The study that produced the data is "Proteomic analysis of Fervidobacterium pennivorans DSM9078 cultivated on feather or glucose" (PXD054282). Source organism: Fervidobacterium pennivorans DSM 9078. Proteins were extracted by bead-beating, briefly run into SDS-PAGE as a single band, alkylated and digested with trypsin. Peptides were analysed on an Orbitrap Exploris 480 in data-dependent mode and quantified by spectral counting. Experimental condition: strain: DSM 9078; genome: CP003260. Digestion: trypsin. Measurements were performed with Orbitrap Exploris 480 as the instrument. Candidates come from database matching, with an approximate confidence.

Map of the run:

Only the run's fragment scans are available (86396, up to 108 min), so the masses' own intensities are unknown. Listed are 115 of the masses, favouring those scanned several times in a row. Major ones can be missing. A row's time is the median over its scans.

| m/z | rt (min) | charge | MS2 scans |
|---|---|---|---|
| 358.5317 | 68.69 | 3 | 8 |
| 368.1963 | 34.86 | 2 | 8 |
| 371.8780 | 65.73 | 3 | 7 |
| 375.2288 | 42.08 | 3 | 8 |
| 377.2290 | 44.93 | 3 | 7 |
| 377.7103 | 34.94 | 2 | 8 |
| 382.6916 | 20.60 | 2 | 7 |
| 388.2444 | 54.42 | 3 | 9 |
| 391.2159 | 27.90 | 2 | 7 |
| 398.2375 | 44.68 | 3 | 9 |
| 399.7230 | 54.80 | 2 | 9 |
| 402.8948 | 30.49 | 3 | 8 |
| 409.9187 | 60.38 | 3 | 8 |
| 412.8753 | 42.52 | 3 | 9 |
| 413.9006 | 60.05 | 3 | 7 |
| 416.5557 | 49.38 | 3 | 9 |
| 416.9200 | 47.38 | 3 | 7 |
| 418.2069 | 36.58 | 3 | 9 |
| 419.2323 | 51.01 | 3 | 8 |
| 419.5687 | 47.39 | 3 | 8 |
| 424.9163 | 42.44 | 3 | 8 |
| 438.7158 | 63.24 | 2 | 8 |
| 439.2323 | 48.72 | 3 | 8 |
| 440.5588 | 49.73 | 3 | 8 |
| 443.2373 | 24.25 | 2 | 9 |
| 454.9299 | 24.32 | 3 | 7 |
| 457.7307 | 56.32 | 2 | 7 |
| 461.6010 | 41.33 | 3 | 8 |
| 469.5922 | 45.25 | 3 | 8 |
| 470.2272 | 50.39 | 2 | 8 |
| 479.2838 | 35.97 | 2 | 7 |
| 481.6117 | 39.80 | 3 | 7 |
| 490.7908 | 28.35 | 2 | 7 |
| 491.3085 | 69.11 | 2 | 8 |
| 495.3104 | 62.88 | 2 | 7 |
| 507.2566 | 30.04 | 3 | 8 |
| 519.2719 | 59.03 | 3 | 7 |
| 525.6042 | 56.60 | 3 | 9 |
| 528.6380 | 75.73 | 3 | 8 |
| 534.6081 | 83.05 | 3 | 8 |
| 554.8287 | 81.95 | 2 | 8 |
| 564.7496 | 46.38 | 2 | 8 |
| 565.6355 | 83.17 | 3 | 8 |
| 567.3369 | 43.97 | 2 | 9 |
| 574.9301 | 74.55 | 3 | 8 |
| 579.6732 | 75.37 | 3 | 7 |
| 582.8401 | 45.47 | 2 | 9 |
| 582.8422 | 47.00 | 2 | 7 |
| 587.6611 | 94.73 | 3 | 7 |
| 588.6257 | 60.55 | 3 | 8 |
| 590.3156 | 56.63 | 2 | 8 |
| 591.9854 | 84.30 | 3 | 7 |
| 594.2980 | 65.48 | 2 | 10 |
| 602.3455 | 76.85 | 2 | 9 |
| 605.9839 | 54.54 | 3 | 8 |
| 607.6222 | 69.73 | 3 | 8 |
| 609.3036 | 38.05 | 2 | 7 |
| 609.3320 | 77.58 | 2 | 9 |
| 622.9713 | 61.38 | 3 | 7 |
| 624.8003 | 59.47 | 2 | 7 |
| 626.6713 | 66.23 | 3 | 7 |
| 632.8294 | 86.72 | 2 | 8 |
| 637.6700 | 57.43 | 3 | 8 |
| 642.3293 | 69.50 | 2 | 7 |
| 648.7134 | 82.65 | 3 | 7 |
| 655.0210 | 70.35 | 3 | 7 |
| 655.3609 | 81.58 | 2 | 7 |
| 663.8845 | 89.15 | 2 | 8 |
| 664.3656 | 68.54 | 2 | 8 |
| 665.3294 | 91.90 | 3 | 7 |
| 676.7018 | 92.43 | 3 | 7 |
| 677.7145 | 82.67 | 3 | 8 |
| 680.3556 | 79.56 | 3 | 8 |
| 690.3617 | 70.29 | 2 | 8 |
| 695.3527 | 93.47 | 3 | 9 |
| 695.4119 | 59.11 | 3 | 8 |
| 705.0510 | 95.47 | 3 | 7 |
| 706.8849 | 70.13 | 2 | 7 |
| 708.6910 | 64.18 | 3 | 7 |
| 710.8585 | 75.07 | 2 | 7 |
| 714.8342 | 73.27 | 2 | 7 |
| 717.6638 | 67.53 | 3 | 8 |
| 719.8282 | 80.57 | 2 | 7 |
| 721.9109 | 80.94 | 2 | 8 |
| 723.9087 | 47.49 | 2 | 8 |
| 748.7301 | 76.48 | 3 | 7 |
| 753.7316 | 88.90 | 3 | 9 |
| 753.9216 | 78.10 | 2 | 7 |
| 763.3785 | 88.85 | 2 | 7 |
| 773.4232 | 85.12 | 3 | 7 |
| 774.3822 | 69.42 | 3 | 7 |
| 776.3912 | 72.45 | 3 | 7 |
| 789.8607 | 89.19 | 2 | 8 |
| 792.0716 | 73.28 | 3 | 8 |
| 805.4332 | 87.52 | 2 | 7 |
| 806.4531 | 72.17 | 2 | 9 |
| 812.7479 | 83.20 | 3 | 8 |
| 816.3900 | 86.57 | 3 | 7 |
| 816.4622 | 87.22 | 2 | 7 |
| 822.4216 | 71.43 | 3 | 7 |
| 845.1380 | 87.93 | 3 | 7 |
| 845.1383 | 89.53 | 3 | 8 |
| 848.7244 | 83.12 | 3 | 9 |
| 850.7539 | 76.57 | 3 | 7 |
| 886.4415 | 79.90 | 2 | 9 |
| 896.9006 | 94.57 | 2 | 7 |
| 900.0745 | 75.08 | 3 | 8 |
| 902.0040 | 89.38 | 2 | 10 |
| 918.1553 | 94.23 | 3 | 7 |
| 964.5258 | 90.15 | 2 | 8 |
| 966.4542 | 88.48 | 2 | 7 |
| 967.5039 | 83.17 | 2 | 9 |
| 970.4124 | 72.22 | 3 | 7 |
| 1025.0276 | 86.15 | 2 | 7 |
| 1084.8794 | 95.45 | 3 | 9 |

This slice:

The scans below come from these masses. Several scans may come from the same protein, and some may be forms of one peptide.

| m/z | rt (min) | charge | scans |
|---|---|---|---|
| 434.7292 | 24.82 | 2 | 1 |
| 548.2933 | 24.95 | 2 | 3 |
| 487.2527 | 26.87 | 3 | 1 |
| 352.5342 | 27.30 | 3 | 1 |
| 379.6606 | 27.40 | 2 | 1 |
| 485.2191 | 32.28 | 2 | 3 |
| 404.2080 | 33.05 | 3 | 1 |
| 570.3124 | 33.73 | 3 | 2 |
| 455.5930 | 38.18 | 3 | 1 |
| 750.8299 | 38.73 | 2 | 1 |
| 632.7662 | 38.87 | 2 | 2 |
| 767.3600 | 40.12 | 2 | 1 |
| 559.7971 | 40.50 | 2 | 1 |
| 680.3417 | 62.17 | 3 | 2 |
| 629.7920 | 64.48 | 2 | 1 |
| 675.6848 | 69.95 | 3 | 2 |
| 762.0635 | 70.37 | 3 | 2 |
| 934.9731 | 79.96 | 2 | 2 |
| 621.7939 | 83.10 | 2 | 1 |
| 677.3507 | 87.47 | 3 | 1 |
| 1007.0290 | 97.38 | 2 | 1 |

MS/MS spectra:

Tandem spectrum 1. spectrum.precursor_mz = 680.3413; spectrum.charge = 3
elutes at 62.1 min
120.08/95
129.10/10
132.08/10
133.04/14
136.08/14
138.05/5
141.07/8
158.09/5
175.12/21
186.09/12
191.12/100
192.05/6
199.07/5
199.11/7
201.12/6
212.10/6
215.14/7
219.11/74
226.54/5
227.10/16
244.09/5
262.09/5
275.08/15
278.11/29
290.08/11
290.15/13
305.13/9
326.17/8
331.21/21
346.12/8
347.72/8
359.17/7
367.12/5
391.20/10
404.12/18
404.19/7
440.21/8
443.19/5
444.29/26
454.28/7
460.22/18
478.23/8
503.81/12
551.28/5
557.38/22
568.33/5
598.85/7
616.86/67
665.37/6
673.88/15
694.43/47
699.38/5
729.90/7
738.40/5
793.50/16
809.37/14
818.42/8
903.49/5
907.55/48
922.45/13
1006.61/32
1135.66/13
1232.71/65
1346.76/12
Proposed sequence: AFANC[+57.0215]ENPEVNVHIIGVR 99%
Marked peaks:
191.12,a2
120.08,F immonium
219.11,b2
616.86,y11(2+)
1232.71,y11
907.55,y8
694.43,y6
1006.61,y9
444.29,y4
557.38,y5
175.12,y1
331.21,y3
404.12,int(NC[+57.0215]E)
793.50,y7
227.10,int(PE)
673.88,y12(2+)
275.08,int(NC[+57.0215])
133.04,C(cam) immonium
1135.66,y10
290.15,b3
1346.76,y12
186.09,int(AN)
503.81,y9(2+)
290.08,int(C[+57.0215]E)
440.21,int(NPEV)
818.42,y14(2+)
347.72,y6(2+)
346.12,int(ANC[+57.0215])
326.17,int(PEV)
454.28,y8(2+)
199.11,int(PE-CO)
404.19,b4
665.37,y12-NH3(2+)
212.10,int(NP)
568.33,y10(2+)
738.40,y13(2+)
158.09,y1-NH3
244.09,int(EN)
262.09,int(C[+57.0215]E-CO)

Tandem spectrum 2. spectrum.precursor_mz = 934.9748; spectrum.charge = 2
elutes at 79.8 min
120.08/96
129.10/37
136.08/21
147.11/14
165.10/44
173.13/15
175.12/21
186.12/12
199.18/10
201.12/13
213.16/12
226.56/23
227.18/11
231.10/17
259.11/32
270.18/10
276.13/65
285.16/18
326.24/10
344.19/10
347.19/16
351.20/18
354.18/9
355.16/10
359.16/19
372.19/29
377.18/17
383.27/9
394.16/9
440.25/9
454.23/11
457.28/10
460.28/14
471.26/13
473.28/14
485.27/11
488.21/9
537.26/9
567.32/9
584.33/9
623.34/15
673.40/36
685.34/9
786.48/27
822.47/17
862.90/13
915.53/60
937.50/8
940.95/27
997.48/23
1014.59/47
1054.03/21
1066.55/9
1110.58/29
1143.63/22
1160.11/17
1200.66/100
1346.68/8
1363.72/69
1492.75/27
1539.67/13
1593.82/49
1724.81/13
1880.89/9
Proposed sequence: FQTEYGEVEITVNAIR 99%
Marked peaks:
1200.66,y11
120.08,F immonium
1363.72,y12
276.13,b2
915.53,y8
1593.82,y14
1014.59,y9
673.40,y6
259.11,b2-NH3
786.48,y7
1492.75,y13
1143.63,y10
136.08,Y immonium
175.12,y1
285.16,int(VNA)
377.18,b3
231.10,int(TE)
473.28,y4
488.21,b4-H2O
394.16,int(TEY)
Another precursor seems to contribute: ISNGLVILLGVGKDDNEEDAKYLAEK, charge 3, m/z 935.16; its peaks: y1 147.11, b2 201.12, y3 347.19, b4 372.19, b5 485.27, y5 623.34, y7 822.47, y8 937.50, y9 1066.55, y13 1539.67, y17 1880.89

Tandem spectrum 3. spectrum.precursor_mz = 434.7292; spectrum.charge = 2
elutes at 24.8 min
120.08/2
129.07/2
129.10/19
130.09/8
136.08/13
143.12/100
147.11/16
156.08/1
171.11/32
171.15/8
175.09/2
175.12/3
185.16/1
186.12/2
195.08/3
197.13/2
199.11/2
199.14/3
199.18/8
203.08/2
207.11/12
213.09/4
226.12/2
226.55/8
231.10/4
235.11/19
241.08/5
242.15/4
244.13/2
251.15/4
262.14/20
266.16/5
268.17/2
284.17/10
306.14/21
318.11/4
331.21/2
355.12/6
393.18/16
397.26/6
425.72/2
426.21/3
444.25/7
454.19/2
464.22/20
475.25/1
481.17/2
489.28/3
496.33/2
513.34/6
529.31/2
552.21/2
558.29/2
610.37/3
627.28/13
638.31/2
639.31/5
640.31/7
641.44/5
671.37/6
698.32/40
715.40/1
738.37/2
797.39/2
Proposed sequence: EENVIHK 90%
Marked peaks:
129.10,y1-H2O
147.11,y1
284.17,y2
130.09,y1-NH3
397.26,y3
355.12,b3-H2O
241.08,b2-H2O
266.16,y2-H2O
231.10,a2
610.37,y5
425.72,precursor-H2O(2+)
496.33,y4
454.19,b4-H2O

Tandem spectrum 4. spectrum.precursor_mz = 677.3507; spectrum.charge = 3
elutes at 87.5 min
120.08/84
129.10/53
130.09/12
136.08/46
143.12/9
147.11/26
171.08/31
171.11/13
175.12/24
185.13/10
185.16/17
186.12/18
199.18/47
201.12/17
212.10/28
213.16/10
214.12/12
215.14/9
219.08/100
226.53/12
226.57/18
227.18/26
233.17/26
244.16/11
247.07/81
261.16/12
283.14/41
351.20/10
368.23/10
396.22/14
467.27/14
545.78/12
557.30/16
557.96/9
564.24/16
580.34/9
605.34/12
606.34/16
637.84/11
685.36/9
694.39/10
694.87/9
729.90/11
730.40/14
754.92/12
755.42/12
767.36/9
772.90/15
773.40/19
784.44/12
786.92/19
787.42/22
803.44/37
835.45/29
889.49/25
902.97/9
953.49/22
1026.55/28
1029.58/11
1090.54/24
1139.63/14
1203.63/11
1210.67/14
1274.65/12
Proposed sequence: DMLPNALALHSM[+15.9949]IFNVAR picked at isotope +1 99%
Marked peaks:
219.08,a2
120.08,F immonium
247.07,b2
283.14,int(PNA)
803.44,y15-CH4SO(2+)
835.45,y15(2+)
1026.55,y9-CH4SO
889.49,y8-CH4SO
175.12,y1
1090.54,y9
787.42,y14(2+) isotope
953.49,y8
786.92,y14(2+)
606.34,y5
557.30,y15(3+)
1139.63,y10-CH4SO
1210.67,y11-CH4SO
730.40,y13(2+) isotope
396.22,int(LPNA)
545.78,y9(2+)
755.42,y14-CH4SO(2+) isotope
754.92,y14-CH4SO(2+)
729.90,y13(2+)
637.84,y11(2+)
1203.63,y10
694.39,y12(2+)

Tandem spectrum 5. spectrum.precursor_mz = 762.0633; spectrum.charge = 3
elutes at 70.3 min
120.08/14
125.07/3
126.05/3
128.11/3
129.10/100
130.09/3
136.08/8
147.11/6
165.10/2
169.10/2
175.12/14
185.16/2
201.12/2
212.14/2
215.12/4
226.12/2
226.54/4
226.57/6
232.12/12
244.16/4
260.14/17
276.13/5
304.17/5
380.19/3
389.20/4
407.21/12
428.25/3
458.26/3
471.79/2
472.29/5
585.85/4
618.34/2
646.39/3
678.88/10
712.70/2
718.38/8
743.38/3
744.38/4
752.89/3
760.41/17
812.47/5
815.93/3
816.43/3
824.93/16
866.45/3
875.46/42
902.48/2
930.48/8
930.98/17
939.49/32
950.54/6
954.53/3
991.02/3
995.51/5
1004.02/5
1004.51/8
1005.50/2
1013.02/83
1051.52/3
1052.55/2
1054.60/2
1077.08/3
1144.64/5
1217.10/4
Proposed sequence: MKFQTEYGEVEITVNAIRR 99%
Marked peaks:
1013.02,y17(2+)
875.46,y15(2+)
939.49,y16(2+)
930.98,y16-NH3(2+)
760.41,y13(2+)
260.14,b2
824.93,y14(2+)
175.12,y1
120.08,F immonium
407.21,b3
678.88,y12(2+)
718.38,y18(3+)
136.08,Y immonium
930.48,y16-H2O(2+)
1004.51,y17-NH3(2+)
276.13,int(FQ)
1004.02,y17-H2O(2+)
812.47,y7-NH3
585.85,y10(2+)
389.20,b3-H2O
1077.08,y18(2+)
816.43,y14-H2O(2+) isotope
428.25,int(ITVN)
866.45,y15-H2O(2+)
815.93,y14-H2O(2+)
471.79,y8(2+)
1054.60,y9-NH3
201.12,int(TV)

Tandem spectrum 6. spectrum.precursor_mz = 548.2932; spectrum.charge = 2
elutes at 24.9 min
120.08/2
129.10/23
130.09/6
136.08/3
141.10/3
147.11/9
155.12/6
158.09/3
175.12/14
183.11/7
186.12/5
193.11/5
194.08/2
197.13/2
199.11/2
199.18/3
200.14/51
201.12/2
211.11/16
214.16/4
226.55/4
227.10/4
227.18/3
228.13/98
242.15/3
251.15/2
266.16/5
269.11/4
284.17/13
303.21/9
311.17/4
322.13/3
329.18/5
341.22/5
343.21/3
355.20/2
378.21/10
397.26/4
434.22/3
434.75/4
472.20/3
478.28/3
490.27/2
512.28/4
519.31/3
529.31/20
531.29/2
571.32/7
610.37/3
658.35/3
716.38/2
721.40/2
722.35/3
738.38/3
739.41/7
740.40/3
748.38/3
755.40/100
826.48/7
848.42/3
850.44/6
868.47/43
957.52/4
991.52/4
Against scan 3, the neutral mass is about 227.13 Da heavier. Recurring here: scan 3's y1, y2, y3 and y5.
Proposed sequence: NIEENVIHK 99%
Marked peaks:
228.13,b2
200.14,a2
129.10,y1-H2O
211.11,b2-NH3
284.17,y2
147.11,y1
739.41,y6
850.44,y7-H2O
130.09,y1-NH3
266.16,y2-H2O
329.18,a3
397.26,y3
610.37,y5
472.20,int(EENV)
721.40,y6-H2O

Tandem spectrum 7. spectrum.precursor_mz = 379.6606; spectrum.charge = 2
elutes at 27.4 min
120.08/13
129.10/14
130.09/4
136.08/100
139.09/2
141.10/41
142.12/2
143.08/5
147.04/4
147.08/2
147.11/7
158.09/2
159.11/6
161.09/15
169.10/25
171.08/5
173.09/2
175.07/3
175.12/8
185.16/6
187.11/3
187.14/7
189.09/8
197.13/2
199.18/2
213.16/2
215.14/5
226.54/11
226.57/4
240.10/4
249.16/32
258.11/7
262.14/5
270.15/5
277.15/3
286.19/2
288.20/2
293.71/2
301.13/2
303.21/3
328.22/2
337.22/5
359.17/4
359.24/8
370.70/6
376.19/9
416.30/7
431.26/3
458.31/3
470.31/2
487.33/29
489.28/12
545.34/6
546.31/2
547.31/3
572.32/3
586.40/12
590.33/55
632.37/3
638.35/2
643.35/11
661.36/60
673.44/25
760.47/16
Proposed sequence: no confident match
Several fragments fit a peptide of similar m/z: YITSSVALRK, charge 3, m/z 379.89; its peaks: y1 147.11, b2 277.15, y2 303.21, y3 416.30, y4 487.33, y5 586.40, y6 673.44, y7 760.47

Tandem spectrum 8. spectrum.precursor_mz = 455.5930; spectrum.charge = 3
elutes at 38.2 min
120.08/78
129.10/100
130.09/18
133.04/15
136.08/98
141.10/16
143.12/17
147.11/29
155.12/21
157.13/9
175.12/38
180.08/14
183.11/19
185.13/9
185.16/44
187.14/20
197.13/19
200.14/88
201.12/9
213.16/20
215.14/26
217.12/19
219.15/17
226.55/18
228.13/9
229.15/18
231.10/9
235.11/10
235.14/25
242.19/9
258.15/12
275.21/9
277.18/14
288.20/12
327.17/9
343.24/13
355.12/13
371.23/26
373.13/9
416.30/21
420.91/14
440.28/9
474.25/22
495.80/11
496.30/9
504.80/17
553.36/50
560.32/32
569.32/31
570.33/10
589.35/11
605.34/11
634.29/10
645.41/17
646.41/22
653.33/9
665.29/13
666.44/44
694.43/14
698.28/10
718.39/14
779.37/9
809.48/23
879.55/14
Relative to scan 6, the neutral mass is about 269.19 Da heavier. Recurring here: that scan's b2. Shifted by that mass: that scan's y1 to 416.30 (y3 here), y2 to 553.36 (y4 here), y3 to 666.44 (y5 here), y5 to 879.55 (y7 here).
Proposed sequence: NIEENVIHKLR 99%
Marked peaks:
200.14,a2
553.36,y4
666.44,y5
175.12,y1
560.32,y9-H2O(2+)
569.32,y9(2+)
416.30,y3
504.80,y8(2+)
277.18,y4(2+)
879.55,y7
355.12,int(EEN-H2O)
288.20,y2
495.80,y8-H2O(2+)
440.28,y7(2+)
228.13,b2
373.13,int(EEN)

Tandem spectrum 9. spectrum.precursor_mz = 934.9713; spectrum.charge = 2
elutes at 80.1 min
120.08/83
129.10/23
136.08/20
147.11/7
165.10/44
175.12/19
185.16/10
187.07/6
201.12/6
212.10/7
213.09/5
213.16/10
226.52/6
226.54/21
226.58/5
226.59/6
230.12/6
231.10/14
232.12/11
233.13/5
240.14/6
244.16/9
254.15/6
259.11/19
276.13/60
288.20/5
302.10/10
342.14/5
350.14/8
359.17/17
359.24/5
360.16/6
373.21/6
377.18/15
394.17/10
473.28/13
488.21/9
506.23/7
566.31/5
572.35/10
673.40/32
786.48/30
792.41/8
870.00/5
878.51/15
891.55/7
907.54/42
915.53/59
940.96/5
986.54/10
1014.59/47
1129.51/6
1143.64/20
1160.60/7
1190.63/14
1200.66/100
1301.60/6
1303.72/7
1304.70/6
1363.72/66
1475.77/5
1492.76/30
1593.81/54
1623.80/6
The same precursor as scan 2 and at about the same time. Shared peaks include that scan's y7, y8, y9, y10, y11, y12, y13 and y14.
Proposed sequence: FQTEYGEVEITVNAIR 99%
Marked peaks:
1200.66,y11
120.08,F immonium
1363.72,y12
276.13,b2
915.53,y8
1593.81,y14
1014.59,y9
673.40,y6
1492.76,y13
786.48,y7
136.08,Y immonium
1143.64,y10
259.11,b2-NH3
175.12,y1
359.17,b3-H2O
377.18,b3
231.10,int(TE)
473.28,y4
572.35,y5
488.21,b4-H2O
350.14,int(EYG)
506.23,b4
212.10,int(QT-H2O)
360.16,b3-NH3
201.12,int(TV)
187.07,int(GE)
230.12,int(QT)
213.09,int(TE-H2O)
359.24,y3
288.20,y2

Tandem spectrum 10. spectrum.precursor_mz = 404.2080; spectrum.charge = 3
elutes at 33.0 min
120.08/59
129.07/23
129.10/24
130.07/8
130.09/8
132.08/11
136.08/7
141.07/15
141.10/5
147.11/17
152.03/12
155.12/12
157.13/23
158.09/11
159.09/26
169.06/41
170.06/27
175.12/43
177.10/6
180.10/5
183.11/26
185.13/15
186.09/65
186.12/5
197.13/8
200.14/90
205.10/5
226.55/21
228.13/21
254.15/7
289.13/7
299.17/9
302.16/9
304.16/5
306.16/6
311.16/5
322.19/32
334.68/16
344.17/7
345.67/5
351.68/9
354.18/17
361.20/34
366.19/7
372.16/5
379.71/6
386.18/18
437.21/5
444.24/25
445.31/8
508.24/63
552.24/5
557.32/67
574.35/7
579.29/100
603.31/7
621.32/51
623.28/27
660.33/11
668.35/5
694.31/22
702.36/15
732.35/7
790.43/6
Proposed sequence: WFSSEEGKIK 90%
Marked peaks:
557.32,y5-NH3
120.08,F immonium
159.09,W immonium
129.10,y1-H2O
147.11,y1
130.09,y1-NH3
445.31,y4
574.35,y5
306.16,a2
790.43,y7
Another precursor seems to contribute: LAADDFR, charge 2, m/z 404.20; its peaks: y1 175.12, b2 185.13, y2 322.19, y3 437.21, y4 552.24, y5 623.28, y6 694.31

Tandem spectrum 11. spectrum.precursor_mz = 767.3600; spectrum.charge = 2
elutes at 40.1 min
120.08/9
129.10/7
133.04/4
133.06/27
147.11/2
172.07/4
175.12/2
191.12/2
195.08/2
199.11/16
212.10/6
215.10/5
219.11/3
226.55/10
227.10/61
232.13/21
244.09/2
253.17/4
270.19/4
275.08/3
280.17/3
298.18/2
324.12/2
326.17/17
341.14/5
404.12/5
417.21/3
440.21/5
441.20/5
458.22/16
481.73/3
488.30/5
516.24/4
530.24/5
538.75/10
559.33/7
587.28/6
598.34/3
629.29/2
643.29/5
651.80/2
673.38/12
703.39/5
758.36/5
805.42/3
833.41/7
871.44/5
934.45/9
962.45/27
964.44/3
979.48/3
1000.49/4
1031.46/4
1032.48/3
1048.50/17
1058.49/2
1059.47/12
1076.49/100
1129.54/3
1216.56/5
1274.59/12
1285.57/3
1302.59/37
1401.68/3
Proposed sequence: LRAFANC[+57.0215]ENPEVN 99%
Marked peaks:
1076.49,b9
227.10,int(PE)
1302.59,b11
133.06,y1
962.45,b8
232.13,y2
1048.50,a9
326.17,int(PEV)
458.22,y4
199.11,int(PE-CO)
1274.59,a11
673.38,b6
1059.47,b9-NH3
538.75,b9(2+)
934.45,a8
120.08,F immonium
559.33,b5
833.41,b7
587.28,b10(2+)
212.10,int(NP)
215.10,y2-NH3
441.20,y4-NH3
643.29,b11-NH3(2+)
404.12,int(NC[+57.0215]E)
440.21,y4-H2O
530.24,b9-NH3(2+)
341.14,int(ENP)
488.30,b4
253.17,b2-NH3
133.04,C(cam) immonium
270.19,b2
1285.57,b11-NH3
219.11,int(AF)
417.21,b7(2+)
275.08,int(NC[+57.0215])
481.73,b8(2+)
191.12,int(AF-CO)
1058.49,b9-H2O
651.80,b11(2+)
244.09,int(EN)

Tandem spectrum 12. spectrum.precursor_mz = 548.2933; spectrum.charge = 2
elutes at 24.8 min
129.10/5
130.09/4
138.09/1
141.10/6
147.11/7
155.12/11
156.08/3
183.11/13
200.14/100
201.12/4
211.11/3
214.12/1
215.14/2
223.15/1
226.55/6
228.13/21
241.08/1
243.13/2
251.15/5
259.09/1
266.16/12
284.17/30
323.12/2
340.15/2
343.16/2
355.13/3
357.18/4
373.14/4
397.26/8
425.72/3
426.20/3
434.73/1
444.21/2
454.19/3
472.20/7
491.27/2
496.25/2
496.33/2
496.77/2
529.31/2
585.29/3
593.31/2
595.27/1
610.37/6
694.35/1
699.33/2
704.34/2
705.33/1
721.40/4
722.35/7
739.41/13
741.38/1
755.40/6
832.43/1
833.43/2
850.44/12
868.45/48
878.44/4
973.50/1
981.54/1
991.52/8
Same precursor as scan 6 and at about the same time. Recurring here: that scan's b2, y1, y2, y3, y5 and y6.
Proposed sequence: NIEENVIHK 99%
Marked peaks:
200.14,a2
868.45,y7
284.17,y2
228.13,b2
739.41,y6
850.44,y7-H2O
266.16,y2-H2O
397.26,y3
472.20,int(EENV)
147.11,y1
610.37,y5
129.10,y1-H2O
251.15,int(IH)
130.09,y1-NH3
721.40,y6-H2O
373.14,int(EEN)
357.18,b3
425.72,y7-H2O(2+)
211.11,b2-NH3
355.13,int(EEN-H2O)
215.14,int(IE-CO)
243.13,int(IE)
699.33,b6
491.27,y8(2+)
340.15,b3-NH3
496.33,y4
343.16,int(ENV)
223.15,int(IH-CO)
981.54,y8
241.08,int(EE-H2O)
214.12,int(NV)
259.09,int(EE)
434.73,y7(2+)

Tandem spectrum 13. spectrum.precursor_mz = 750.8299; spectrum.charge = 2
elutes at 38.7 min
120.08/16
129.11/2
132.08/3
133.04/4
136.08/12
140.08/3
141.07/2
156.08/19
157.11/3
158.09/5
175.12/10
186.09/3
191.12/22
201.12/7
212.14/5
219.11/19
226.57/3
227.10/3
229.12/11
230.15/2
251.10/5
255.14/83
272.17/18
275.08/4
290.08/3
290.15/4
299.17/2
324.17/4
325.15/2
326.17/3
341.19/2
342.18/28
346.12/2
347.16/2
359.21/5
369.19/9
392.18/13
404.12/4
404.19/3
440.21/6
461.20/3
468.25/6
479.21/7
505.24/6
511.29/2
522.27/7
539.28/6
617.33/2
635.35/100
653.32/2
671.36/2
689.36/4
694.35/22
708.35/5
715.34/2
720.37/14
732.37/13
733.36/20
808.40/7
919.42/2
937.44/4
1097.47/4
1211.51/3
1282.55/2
Compared with scan 1, the neutral mass is about 538.36 Da lighter. Shared peaks include that scan's b2, b3 and b4. Shifted by that mass: that scan's y6 to 156.08 (y1 here), y7 to 255.14 (y2 here), y8 to 369.19 (y3 here), y9 to 468.25 (y4 here), y11 to 694.35 (y6 here).
Proposed sequence: AFANC[+57.0215]ENPEVNVH 99%
Marked peaks:
255.14,y2
191.12,a2
694.35,y6
156.08,y1
219.11,b2
120.08,F immonium
369.19,y3
808.40,y7
539.28,int(PEVNV)
440.21,int(NPEV)
468.25,y4
937.44,y8
290.15,b3
404.12,int(NC[+57.0215]E)
1097.47,y9
133.04,C(cam) immonium
1211.51,y10
404.19,b4
326.17,int(PEV)
1282.55,y11
919.42,y8-H2O
346.12,int(ANC[+57.0215])

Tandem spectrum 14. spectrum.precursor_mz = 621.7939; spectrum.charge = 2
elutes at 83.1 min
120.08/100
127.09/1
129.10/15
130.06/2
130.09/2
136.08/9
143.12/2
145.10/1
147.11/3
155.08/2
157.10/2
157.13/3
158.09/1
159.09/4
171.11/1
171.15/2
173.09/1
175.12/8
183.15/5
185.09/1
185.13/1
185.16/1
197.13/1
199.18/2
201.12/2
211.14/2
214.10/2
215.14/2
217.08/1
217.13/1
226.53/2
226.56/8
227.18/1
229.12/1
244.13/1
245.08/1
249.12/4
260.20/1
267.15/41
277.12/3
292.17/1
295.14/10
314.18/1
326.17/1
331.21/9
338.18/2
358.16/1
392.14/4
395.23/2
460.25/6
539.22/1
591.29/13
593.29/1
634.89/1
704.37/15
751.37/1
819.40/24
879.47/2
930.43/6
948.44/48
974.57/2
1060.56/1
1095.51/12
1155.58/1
Proposed sequence: FFEDLMEGVR 99%
Marked peaks:
120.08,F immonium
948.44,y8
267.15,a2
819.40,y7
704.37,y6
129.10,int(GV-CO)
591.29,y5
1095.51,y9
295.14,b2
331.21,y3
175.12,y1
930.43,y8-H2O
460.25,y4
249.12,int(FE-CO)
392.14,int(FED)
277.12,int(FE)
201.12,int(DL-CO)
157.10,int(GV)
358.16,int(EDL)
158.09,y1-NH3
229.12,int(DL)
314.18,y3-NH3
539.22,b4
217.08,int(ED-CO)
245.08,int(ED)

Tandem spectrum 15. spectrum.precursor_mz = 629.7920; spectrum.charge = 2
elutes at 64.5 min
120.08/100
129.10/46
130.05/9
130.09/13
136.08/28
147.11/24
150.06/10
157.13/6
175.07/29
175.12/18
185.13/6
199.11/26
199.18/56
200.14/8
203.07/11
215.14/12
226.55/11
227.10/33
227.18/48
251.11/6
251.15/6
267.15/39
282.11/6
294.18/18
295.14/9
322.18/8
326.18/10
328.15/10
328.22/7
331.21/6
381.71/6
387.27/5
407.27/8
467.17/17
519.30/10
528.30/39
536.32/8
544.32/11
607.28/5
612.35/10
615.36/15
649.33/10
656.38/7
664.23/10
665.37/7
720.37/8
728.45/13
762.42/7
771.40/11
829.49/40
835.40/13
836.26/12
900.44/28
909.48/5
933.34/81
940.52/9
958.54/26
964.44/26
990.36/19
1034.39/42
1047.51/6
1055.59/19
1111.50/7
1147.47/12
Compared with scan 14, this peptide measures about 16.00 Da heavier. Recurring here: scan 14's b2, y1 and y3. Shifted by that mass: that scan's y5 to 607.28, y6 to 720.37, y7 to 835.40, y8 to 964.44, y9 to 1111.50.
Proposed sequence: FFEDLM[+15.9949]EGVR 99%
Marked peaks:
120.08,F immonium
267.15,a2
900.44,y8-CH4SO
964.44,y8
175.12,y1
835.40,y7
771.40,y7-CH4SO
295.14,b2
720.37,y6
1111.50,y9
656.38,y6-CH4SO
1047.51,y9-CH4SO
331.21,y3
607.28,y5

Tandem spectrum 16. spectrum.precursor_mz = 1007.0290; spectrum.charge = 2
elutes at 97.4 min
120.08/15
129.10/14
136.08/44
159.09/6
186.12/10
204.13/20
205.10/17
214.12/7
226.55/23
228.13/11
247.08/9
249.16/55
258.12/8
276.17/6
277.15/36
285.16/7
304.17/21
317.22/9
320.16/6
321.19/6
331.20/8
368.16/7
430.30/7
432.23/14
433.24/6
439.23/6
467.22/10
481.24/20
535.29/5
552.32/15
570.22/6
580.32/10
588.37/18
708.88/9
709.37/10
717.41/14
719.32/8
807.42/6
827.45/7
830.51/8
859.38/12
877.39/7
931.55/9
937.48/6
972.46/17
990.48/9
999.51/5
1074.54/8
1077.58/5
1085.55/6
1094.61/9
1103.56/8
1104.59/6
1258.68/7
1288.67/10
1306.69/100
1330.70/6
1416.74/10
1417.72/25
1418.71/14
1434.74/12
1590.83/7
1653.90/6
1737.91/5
Proposed sequence: DMLPNALALHSMIFNVAR 30%; alternatively other 70%
Marked peaks:
120.08,F immonium
247.08,b2
1074.54,y9
1258.68,y11
827.45,y15(2+)
1653.90,y15
937.48,y8
Another precursor seems to contribute: YIFGVQPDYTLEGTLIGK, charge 2, m/z 1007.54; its peaks: y2 204.13, b2 277.15, y3 317.22, y4 430.30, b4 481.24, b5 580.32, y6 588.37, y7 717.41, y9 931.55, y10 1094.61, y12 1306.69, y13 1434.74, y15 1590.83, y16 1737.91

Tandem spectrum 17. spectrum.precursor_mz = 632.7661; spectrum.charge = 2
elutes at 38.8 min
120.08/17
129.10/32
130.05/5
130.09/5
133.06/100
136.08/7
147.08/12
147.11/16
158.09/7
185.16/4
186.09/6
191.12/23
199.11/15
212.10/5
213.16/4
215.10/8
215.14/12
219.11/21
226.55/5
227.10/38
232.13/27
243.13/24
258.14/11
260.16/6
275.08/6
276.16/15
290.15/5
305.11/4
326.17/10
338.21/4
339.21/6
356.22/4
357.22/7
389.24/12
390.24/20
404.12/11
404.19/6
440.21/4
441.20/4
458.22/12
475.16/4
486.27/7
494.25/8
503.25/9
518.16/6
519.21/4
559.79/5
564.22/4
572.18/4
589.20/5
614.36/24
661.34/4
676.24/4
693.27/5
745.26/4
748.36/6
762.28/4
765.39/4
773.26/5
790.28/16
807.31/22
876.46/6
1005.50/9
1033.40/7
Relative to scan 13, this peptide measures about 236.13 Da lighter. The peaks in common include that scan's b2, b3 and b4. Shifted by that mass: that scan's y3 to 133.06 (y1 here), y4 to 232.13 (y2 here).
Proposed sequence: AFANC[+57.0215]ENPEVN 99%
Marked peaks:
133.06,y1
232.13,y2
191.12,a2
807.31,b7
219.11,b2
120.08,F immonium
790.28,b7-NH3
404.12,int(NC[+57.0215]E)
326.17,int(PEV)
215.10,y2-NH3
1033.40,b9
404.19,b4
290.15,b3
693.27,b6
441.20,y4-NH3
564.22,b5
440.21,y4-H2O
475.16,int(ANC[+57.0215]E)
676.24,b6-NH3

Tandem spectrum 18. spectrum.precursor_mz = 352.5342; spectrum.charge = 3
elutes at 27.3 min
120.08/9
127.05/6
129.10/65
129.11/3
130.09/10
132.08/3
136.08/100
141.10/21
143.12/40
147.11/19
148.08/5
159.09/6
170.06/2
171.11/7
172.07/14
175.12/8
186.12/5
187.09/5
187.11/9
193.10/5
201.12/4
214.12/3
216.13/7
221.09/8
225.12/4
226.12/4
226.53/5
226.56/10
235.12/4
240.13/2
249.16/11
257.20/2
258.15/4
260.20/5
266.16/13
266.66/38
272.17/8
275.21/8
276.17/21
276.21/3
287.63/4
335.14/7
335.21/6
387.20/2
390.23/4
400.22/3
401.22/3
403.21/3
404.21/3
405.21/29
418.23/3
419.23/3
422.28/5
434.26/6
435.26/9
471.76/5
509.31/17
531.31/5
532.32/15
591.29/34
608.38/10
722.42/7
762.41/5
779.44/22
Proposed sequence: IYGNVSFKK 99%
Marked peaks:
136.08,Y immonium
129.10,y1-H2O
779.44,y7
147.11,y1
509.31,y4
249.16,a2
130.09,y1-NH3
608.38,y5
120.08,F immonium
275.21,y2
722.42,y6
335.14,int(YGN)
422.28,y3
471.76,y8(2+)
762.41,y7-NH3
390.23,y7(2+)
257.20,y2-H2O

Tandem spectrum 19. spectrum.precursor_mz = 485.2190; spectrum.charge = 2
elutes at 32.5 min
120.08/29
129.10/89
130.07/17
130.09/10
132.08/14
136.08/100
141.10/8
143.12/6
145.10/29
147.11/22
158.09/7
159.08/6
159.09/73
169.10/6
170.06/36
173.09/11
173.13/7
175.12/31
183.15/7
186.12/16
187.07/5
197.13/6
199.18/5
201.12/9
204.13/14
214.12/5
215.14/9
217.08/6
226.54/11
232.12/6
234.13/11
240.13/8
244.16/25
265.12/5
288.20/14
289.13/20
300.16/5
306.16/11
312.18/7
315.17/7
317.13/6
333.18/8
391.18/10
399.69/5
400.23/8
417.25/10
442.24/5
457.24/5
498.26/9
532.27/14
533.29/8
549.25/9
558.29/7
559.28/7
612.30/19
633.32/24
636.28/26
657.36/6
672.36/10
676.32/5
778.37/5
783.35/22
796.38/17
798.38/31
Compared with scan 10, the neutral mass is about 241.18 Da lighter. Recurring here: scan 10's y1. Moved by the same mass: that scan's y4 to 204.13 (y2 here), y5 to 333.18 (y3 here), y7 to 549.25 (y5 here).
Proposed sequence: WFSSEEGK 99%
Marked peaks:
129.10,y1-H2O
159.09,W immonium
120.08,F immonium
636.28,y6
147.11,y1
783.35,y7
186.12,y2-H2O
204.13,y2
306.16,a2
130.09,y1-NH3
549.25,y5
333.18,y3
315.17,y3-H2O

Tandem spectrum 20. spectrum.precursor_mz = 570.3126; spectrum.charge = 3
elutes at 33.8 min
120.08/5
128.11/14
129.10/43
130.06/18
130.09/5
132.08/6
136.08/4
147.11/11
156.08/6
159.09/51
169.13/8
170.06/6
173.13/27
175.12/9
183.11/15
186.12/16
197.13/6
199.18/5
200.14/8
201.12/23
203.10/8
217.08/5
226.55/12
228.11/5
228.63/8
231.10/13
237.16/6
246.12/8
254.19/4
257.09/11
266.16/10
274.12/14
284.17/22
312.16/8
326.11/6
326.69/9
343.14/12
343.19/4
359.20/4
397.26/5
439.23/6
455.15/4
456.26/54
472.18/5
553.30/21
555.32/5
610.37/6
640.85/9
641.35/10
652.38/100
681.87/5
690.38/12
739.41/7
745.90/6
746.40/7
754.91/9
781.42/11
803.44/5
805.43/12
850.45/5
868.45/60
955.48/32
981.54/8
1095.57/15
Against scan 12, this peptide measures about 613.34 Da heavier. The peaks in common include scan 12's y1, y2, y3, y5, y6, y7 and y8.
Proposed sequence: VTEVGKNIEENVIHK 99%
Marked peaks:
868.45,y7
129.10,y1-H2O
173.13,a2
201.12,b2
284.17,y2
1095.57,y9
183.11,b2-H2O
690.38,y12(2+)
805.43,y14(2+)
147.11,y1
266.16,y2-H2O
641.35,y11(2+) isotope
640.85,y11(2+)
754.91,y13(2+)
981.54,y8
312.16,b3-H2O
739.41,y6
746.40,y13-NH3(2+)
745.90,y13-H2O(2+)
610.37,y5
397.26,y3
130.09,y1-NH3
681.87,y12-NH3(2+)
850.45,y7-H2O

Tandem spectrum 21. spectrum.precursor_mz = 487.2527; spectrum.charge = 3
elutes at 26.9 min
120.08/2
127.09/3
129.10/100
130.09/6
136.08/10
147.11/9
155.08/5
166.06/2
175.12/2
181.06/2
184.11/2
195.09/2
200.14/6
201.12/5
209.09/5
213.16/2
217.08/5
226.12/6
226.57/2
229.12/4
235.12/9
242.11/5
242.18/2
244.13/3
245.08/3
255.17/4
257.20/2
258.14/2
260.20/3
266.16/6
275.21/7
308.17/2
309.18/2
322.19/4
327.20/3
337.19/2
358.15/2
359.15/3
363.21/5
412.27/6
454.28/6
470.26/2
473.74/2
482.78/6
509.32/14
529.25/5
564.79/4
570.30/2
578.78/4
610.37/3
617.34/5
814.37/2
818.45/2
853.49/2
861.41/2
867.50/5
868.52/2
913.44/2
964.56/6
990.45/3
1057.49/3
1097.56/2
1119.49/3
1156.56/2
Proposed sequence: IKVEEDEYGHLK 90%
Marked peaks:
129.10,y1-H2O
136.08,Y immonium
147.11,y1
454.28,y4
130.09,y1-NH3
617.34,y5
1119.49,y9
990.45,y8
260.20,y2
861.41,y7
242.18,b2

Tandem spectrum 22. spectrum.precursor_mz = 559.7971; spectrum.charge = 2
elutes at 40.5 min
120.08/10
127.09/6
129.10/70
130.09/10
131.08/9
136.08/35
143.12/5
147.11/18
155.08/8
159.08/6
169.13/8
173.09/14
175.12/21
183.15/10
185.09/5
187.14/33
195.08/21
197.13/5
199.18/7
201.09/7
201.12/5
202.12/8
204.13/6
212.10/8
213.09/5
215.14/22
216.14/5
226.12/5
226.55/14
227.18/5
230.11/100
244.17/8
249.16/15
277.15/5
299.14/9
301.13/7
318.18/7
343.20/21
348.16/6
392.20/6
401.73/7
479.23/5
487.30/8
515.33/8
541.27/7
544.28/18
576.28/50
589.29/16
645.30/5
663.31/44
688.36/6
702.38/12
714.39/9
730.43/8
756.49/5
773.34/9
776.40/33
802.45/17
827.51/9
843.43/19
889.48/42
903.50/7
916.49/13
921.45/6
Proposed sequence: TQLLSPSNMK 99%
Marked peaks:
230.11,b2
129.10,y1-H2O
576.28,y5
663.31,y6
889.48,y8
776.40,y7
343.20,b3
147.11,y1
130.09,y1-NH3
299.14,int(PSN)
202.12,a2
212.10,b2-H2O
392.20,y3
645.30,y6-H2O
479.23,y4
213.09,b2-NH3

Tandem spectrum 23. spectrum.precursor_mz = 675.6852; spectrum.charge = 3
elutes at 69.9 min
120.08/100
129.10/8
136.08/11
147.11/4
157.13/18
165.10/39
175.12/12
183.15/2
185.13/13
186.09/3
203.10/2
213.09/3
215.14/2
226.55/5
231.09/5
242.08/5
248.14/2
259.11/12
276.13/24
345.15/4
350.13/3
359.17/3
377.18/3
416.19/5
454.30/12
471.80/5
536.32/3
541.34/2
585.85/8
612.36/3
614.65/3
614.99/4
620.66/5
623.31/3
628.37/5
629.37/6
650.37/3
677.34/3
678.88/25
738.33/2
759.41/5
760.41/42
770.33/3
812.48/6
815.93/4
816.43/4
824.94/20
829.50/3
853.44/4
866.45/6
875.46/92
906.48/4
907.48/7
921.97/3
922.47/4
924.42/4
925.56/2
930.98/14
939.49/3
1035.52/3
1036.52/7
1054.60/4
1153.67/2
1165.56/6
Against scan 2, this peptide measures about 156.10 Da heavier. Shared peaks include scan 2's b2, b3 and y1. Moved by the same mass: scan 2's y6 to 829.50 (y7 here).
Proposed sequence: FQTEYGEVEITVNAIRR 99%
Marked peaks:
120.08,F immonium
875.46,y15(2+)
760.41,y13(2+)
678.88,y12(2+)
276.13,b2
824.94,y14(2+)
930.98,y16-NH3(2+)
175.12,y1
259.11,b2-NH3
136.08,Y immonium
585.85,y10(2+)
866.45,y15-H2O(2+)
812.48,y7-NH3
471.80,y8(2+)
816.43,y14-H2O(2+) isotope
1054.60,y9-NH3
815.93,y14-H2O(2+)
350.13,int(EYG)
377.18,b3
939.49,y16(2+)
650.37,y11(2+)
536.32,y9(2+)
612.36,y5-NH3
359.17,b3-H2O
829.50,y7
1153.67,y10-NH3
925.56,y8-NH3
248.14,a2
215.14,int(IT)
Another precursor seems to contribute: ALEEFMSSPPLK, charge 2, m/z 674.84; its peaks: y1 147.11, b2 185.13, y4 454.30, y5 541.34, y6 628.37, y7 759.41, y8 906.48, y9 1035.52

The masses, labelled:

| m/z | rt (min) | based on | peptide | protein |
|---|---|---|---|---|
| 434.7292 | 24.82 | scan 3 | EENVIHK | Asp23/Gls24 family envelope stress response protein (H9U9M3) |
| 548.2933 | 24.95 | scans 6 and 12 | NIEENVIHK | Asp23/Gls24 family envelope stress response protein (H9U9M3) |
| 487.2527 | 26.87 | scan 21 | IKVEEDEYGHLK | Asp23/Gls24 family envelope stress response protein (H9U9M3) |
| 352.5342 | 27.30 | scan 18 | IYGNVSFKK | Arabinose efflux permease family protein (H9UBS2) |
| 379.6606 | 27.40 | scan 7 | unknown | - |
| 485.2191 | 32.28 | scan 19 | WFSSEEGK | Asp23/Gls24 family envelope stress response protein (H9U9M3) |
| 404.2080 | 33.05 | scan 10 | WFSSEEGKIK | Asp23/Gls24 family envelope stress response protein (H9U9M3) |
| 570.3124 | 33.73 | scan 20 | VTEVGKNIEENVIHK | Asp23/Gls24 family envelope stress response protein (H9U9M3) |
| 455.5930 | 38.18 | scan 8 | NIEENVIHKLR | Asp23/Gls24 family envelope stress response protein (H9U9M3) |
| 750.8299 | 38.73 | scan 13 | AFANC[+57.0215]ENPEVNVH | Asp23/Gls24 family envelope stress response protein (H9U9M3) |
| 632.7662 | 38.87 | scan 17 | AFANC[+57.0215]ENPEVN | Asp23/Gls24 family envelope stress response protein (H9U9M3) |
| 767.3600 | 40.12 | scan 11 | LRAFANC[+57.0215]ENPEVN | Asp23/Gls24 family envelope stress response protein (H9U9M3) |
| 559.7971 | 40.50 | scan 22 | TQLLSPSNMK | Arabinose efflux permease family protein (H9UBS2) |
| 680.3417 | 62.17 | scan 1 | AFANC[+57.0215]ENPEVNVHIIGVR | Asp23/Gls24 family envelope stress response protein (H9U9M3) |
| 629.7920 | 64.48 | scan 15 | FFEDLM[+15.9949]EGVR | Arabinose efflux permease family protein (H9UBS2) |
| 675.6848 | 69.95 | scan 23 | FQTEYGEVEITVNAIRR | Asp23/Gls24 family envelope stress response protein (H9U9M3) |
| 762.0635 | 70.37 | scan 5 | MKFQTEYGEVEITVNAIRR | Asp23/Gls24 family envelope stress response protein (H9U9M3) |
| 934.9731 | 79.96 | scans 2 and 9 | FQTEYGEVEITVNAIR | Asp23/Gls24 family envelope stress response protein (H9U9M3) |
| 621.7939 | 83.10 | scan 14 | FFEDLMEGVR | Arabinose efflux permease family protein (H9UBS2) |
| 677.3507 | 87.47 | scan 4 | DMLPNALALHSM[+15.9949]IFNVAR picked at isotope +1 | Arabinose efflux permease family protein (H9UBS2) |
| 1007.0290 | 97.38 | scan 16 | DMLPNALALHSMIFNVAR (only a guess) | Arabinose efflux permease family protein (H9UBS2), if the peptide is right |

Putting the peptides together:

- Scans 1, 2, 3, 5, 6, 8, 9, 10, 11, 12, 13, 17, 19, 20, 21 and 23: 14 peptides of Asp23/Gls24 family envelope stress response protein (Ferpe_0054, H9U9M3). These scans cover residues 1-19, 43-62 and 75-109 of its 109 residues.
- Scans 4, 14, 15, 18 and 22: 4 peptides of Arabinose efflux permease family protein (Ferpe_0849, H9UBS2). These scans cover residues 142-159, 203-221 and 339-348 of its 412 residues. Scan 16 may belong here too.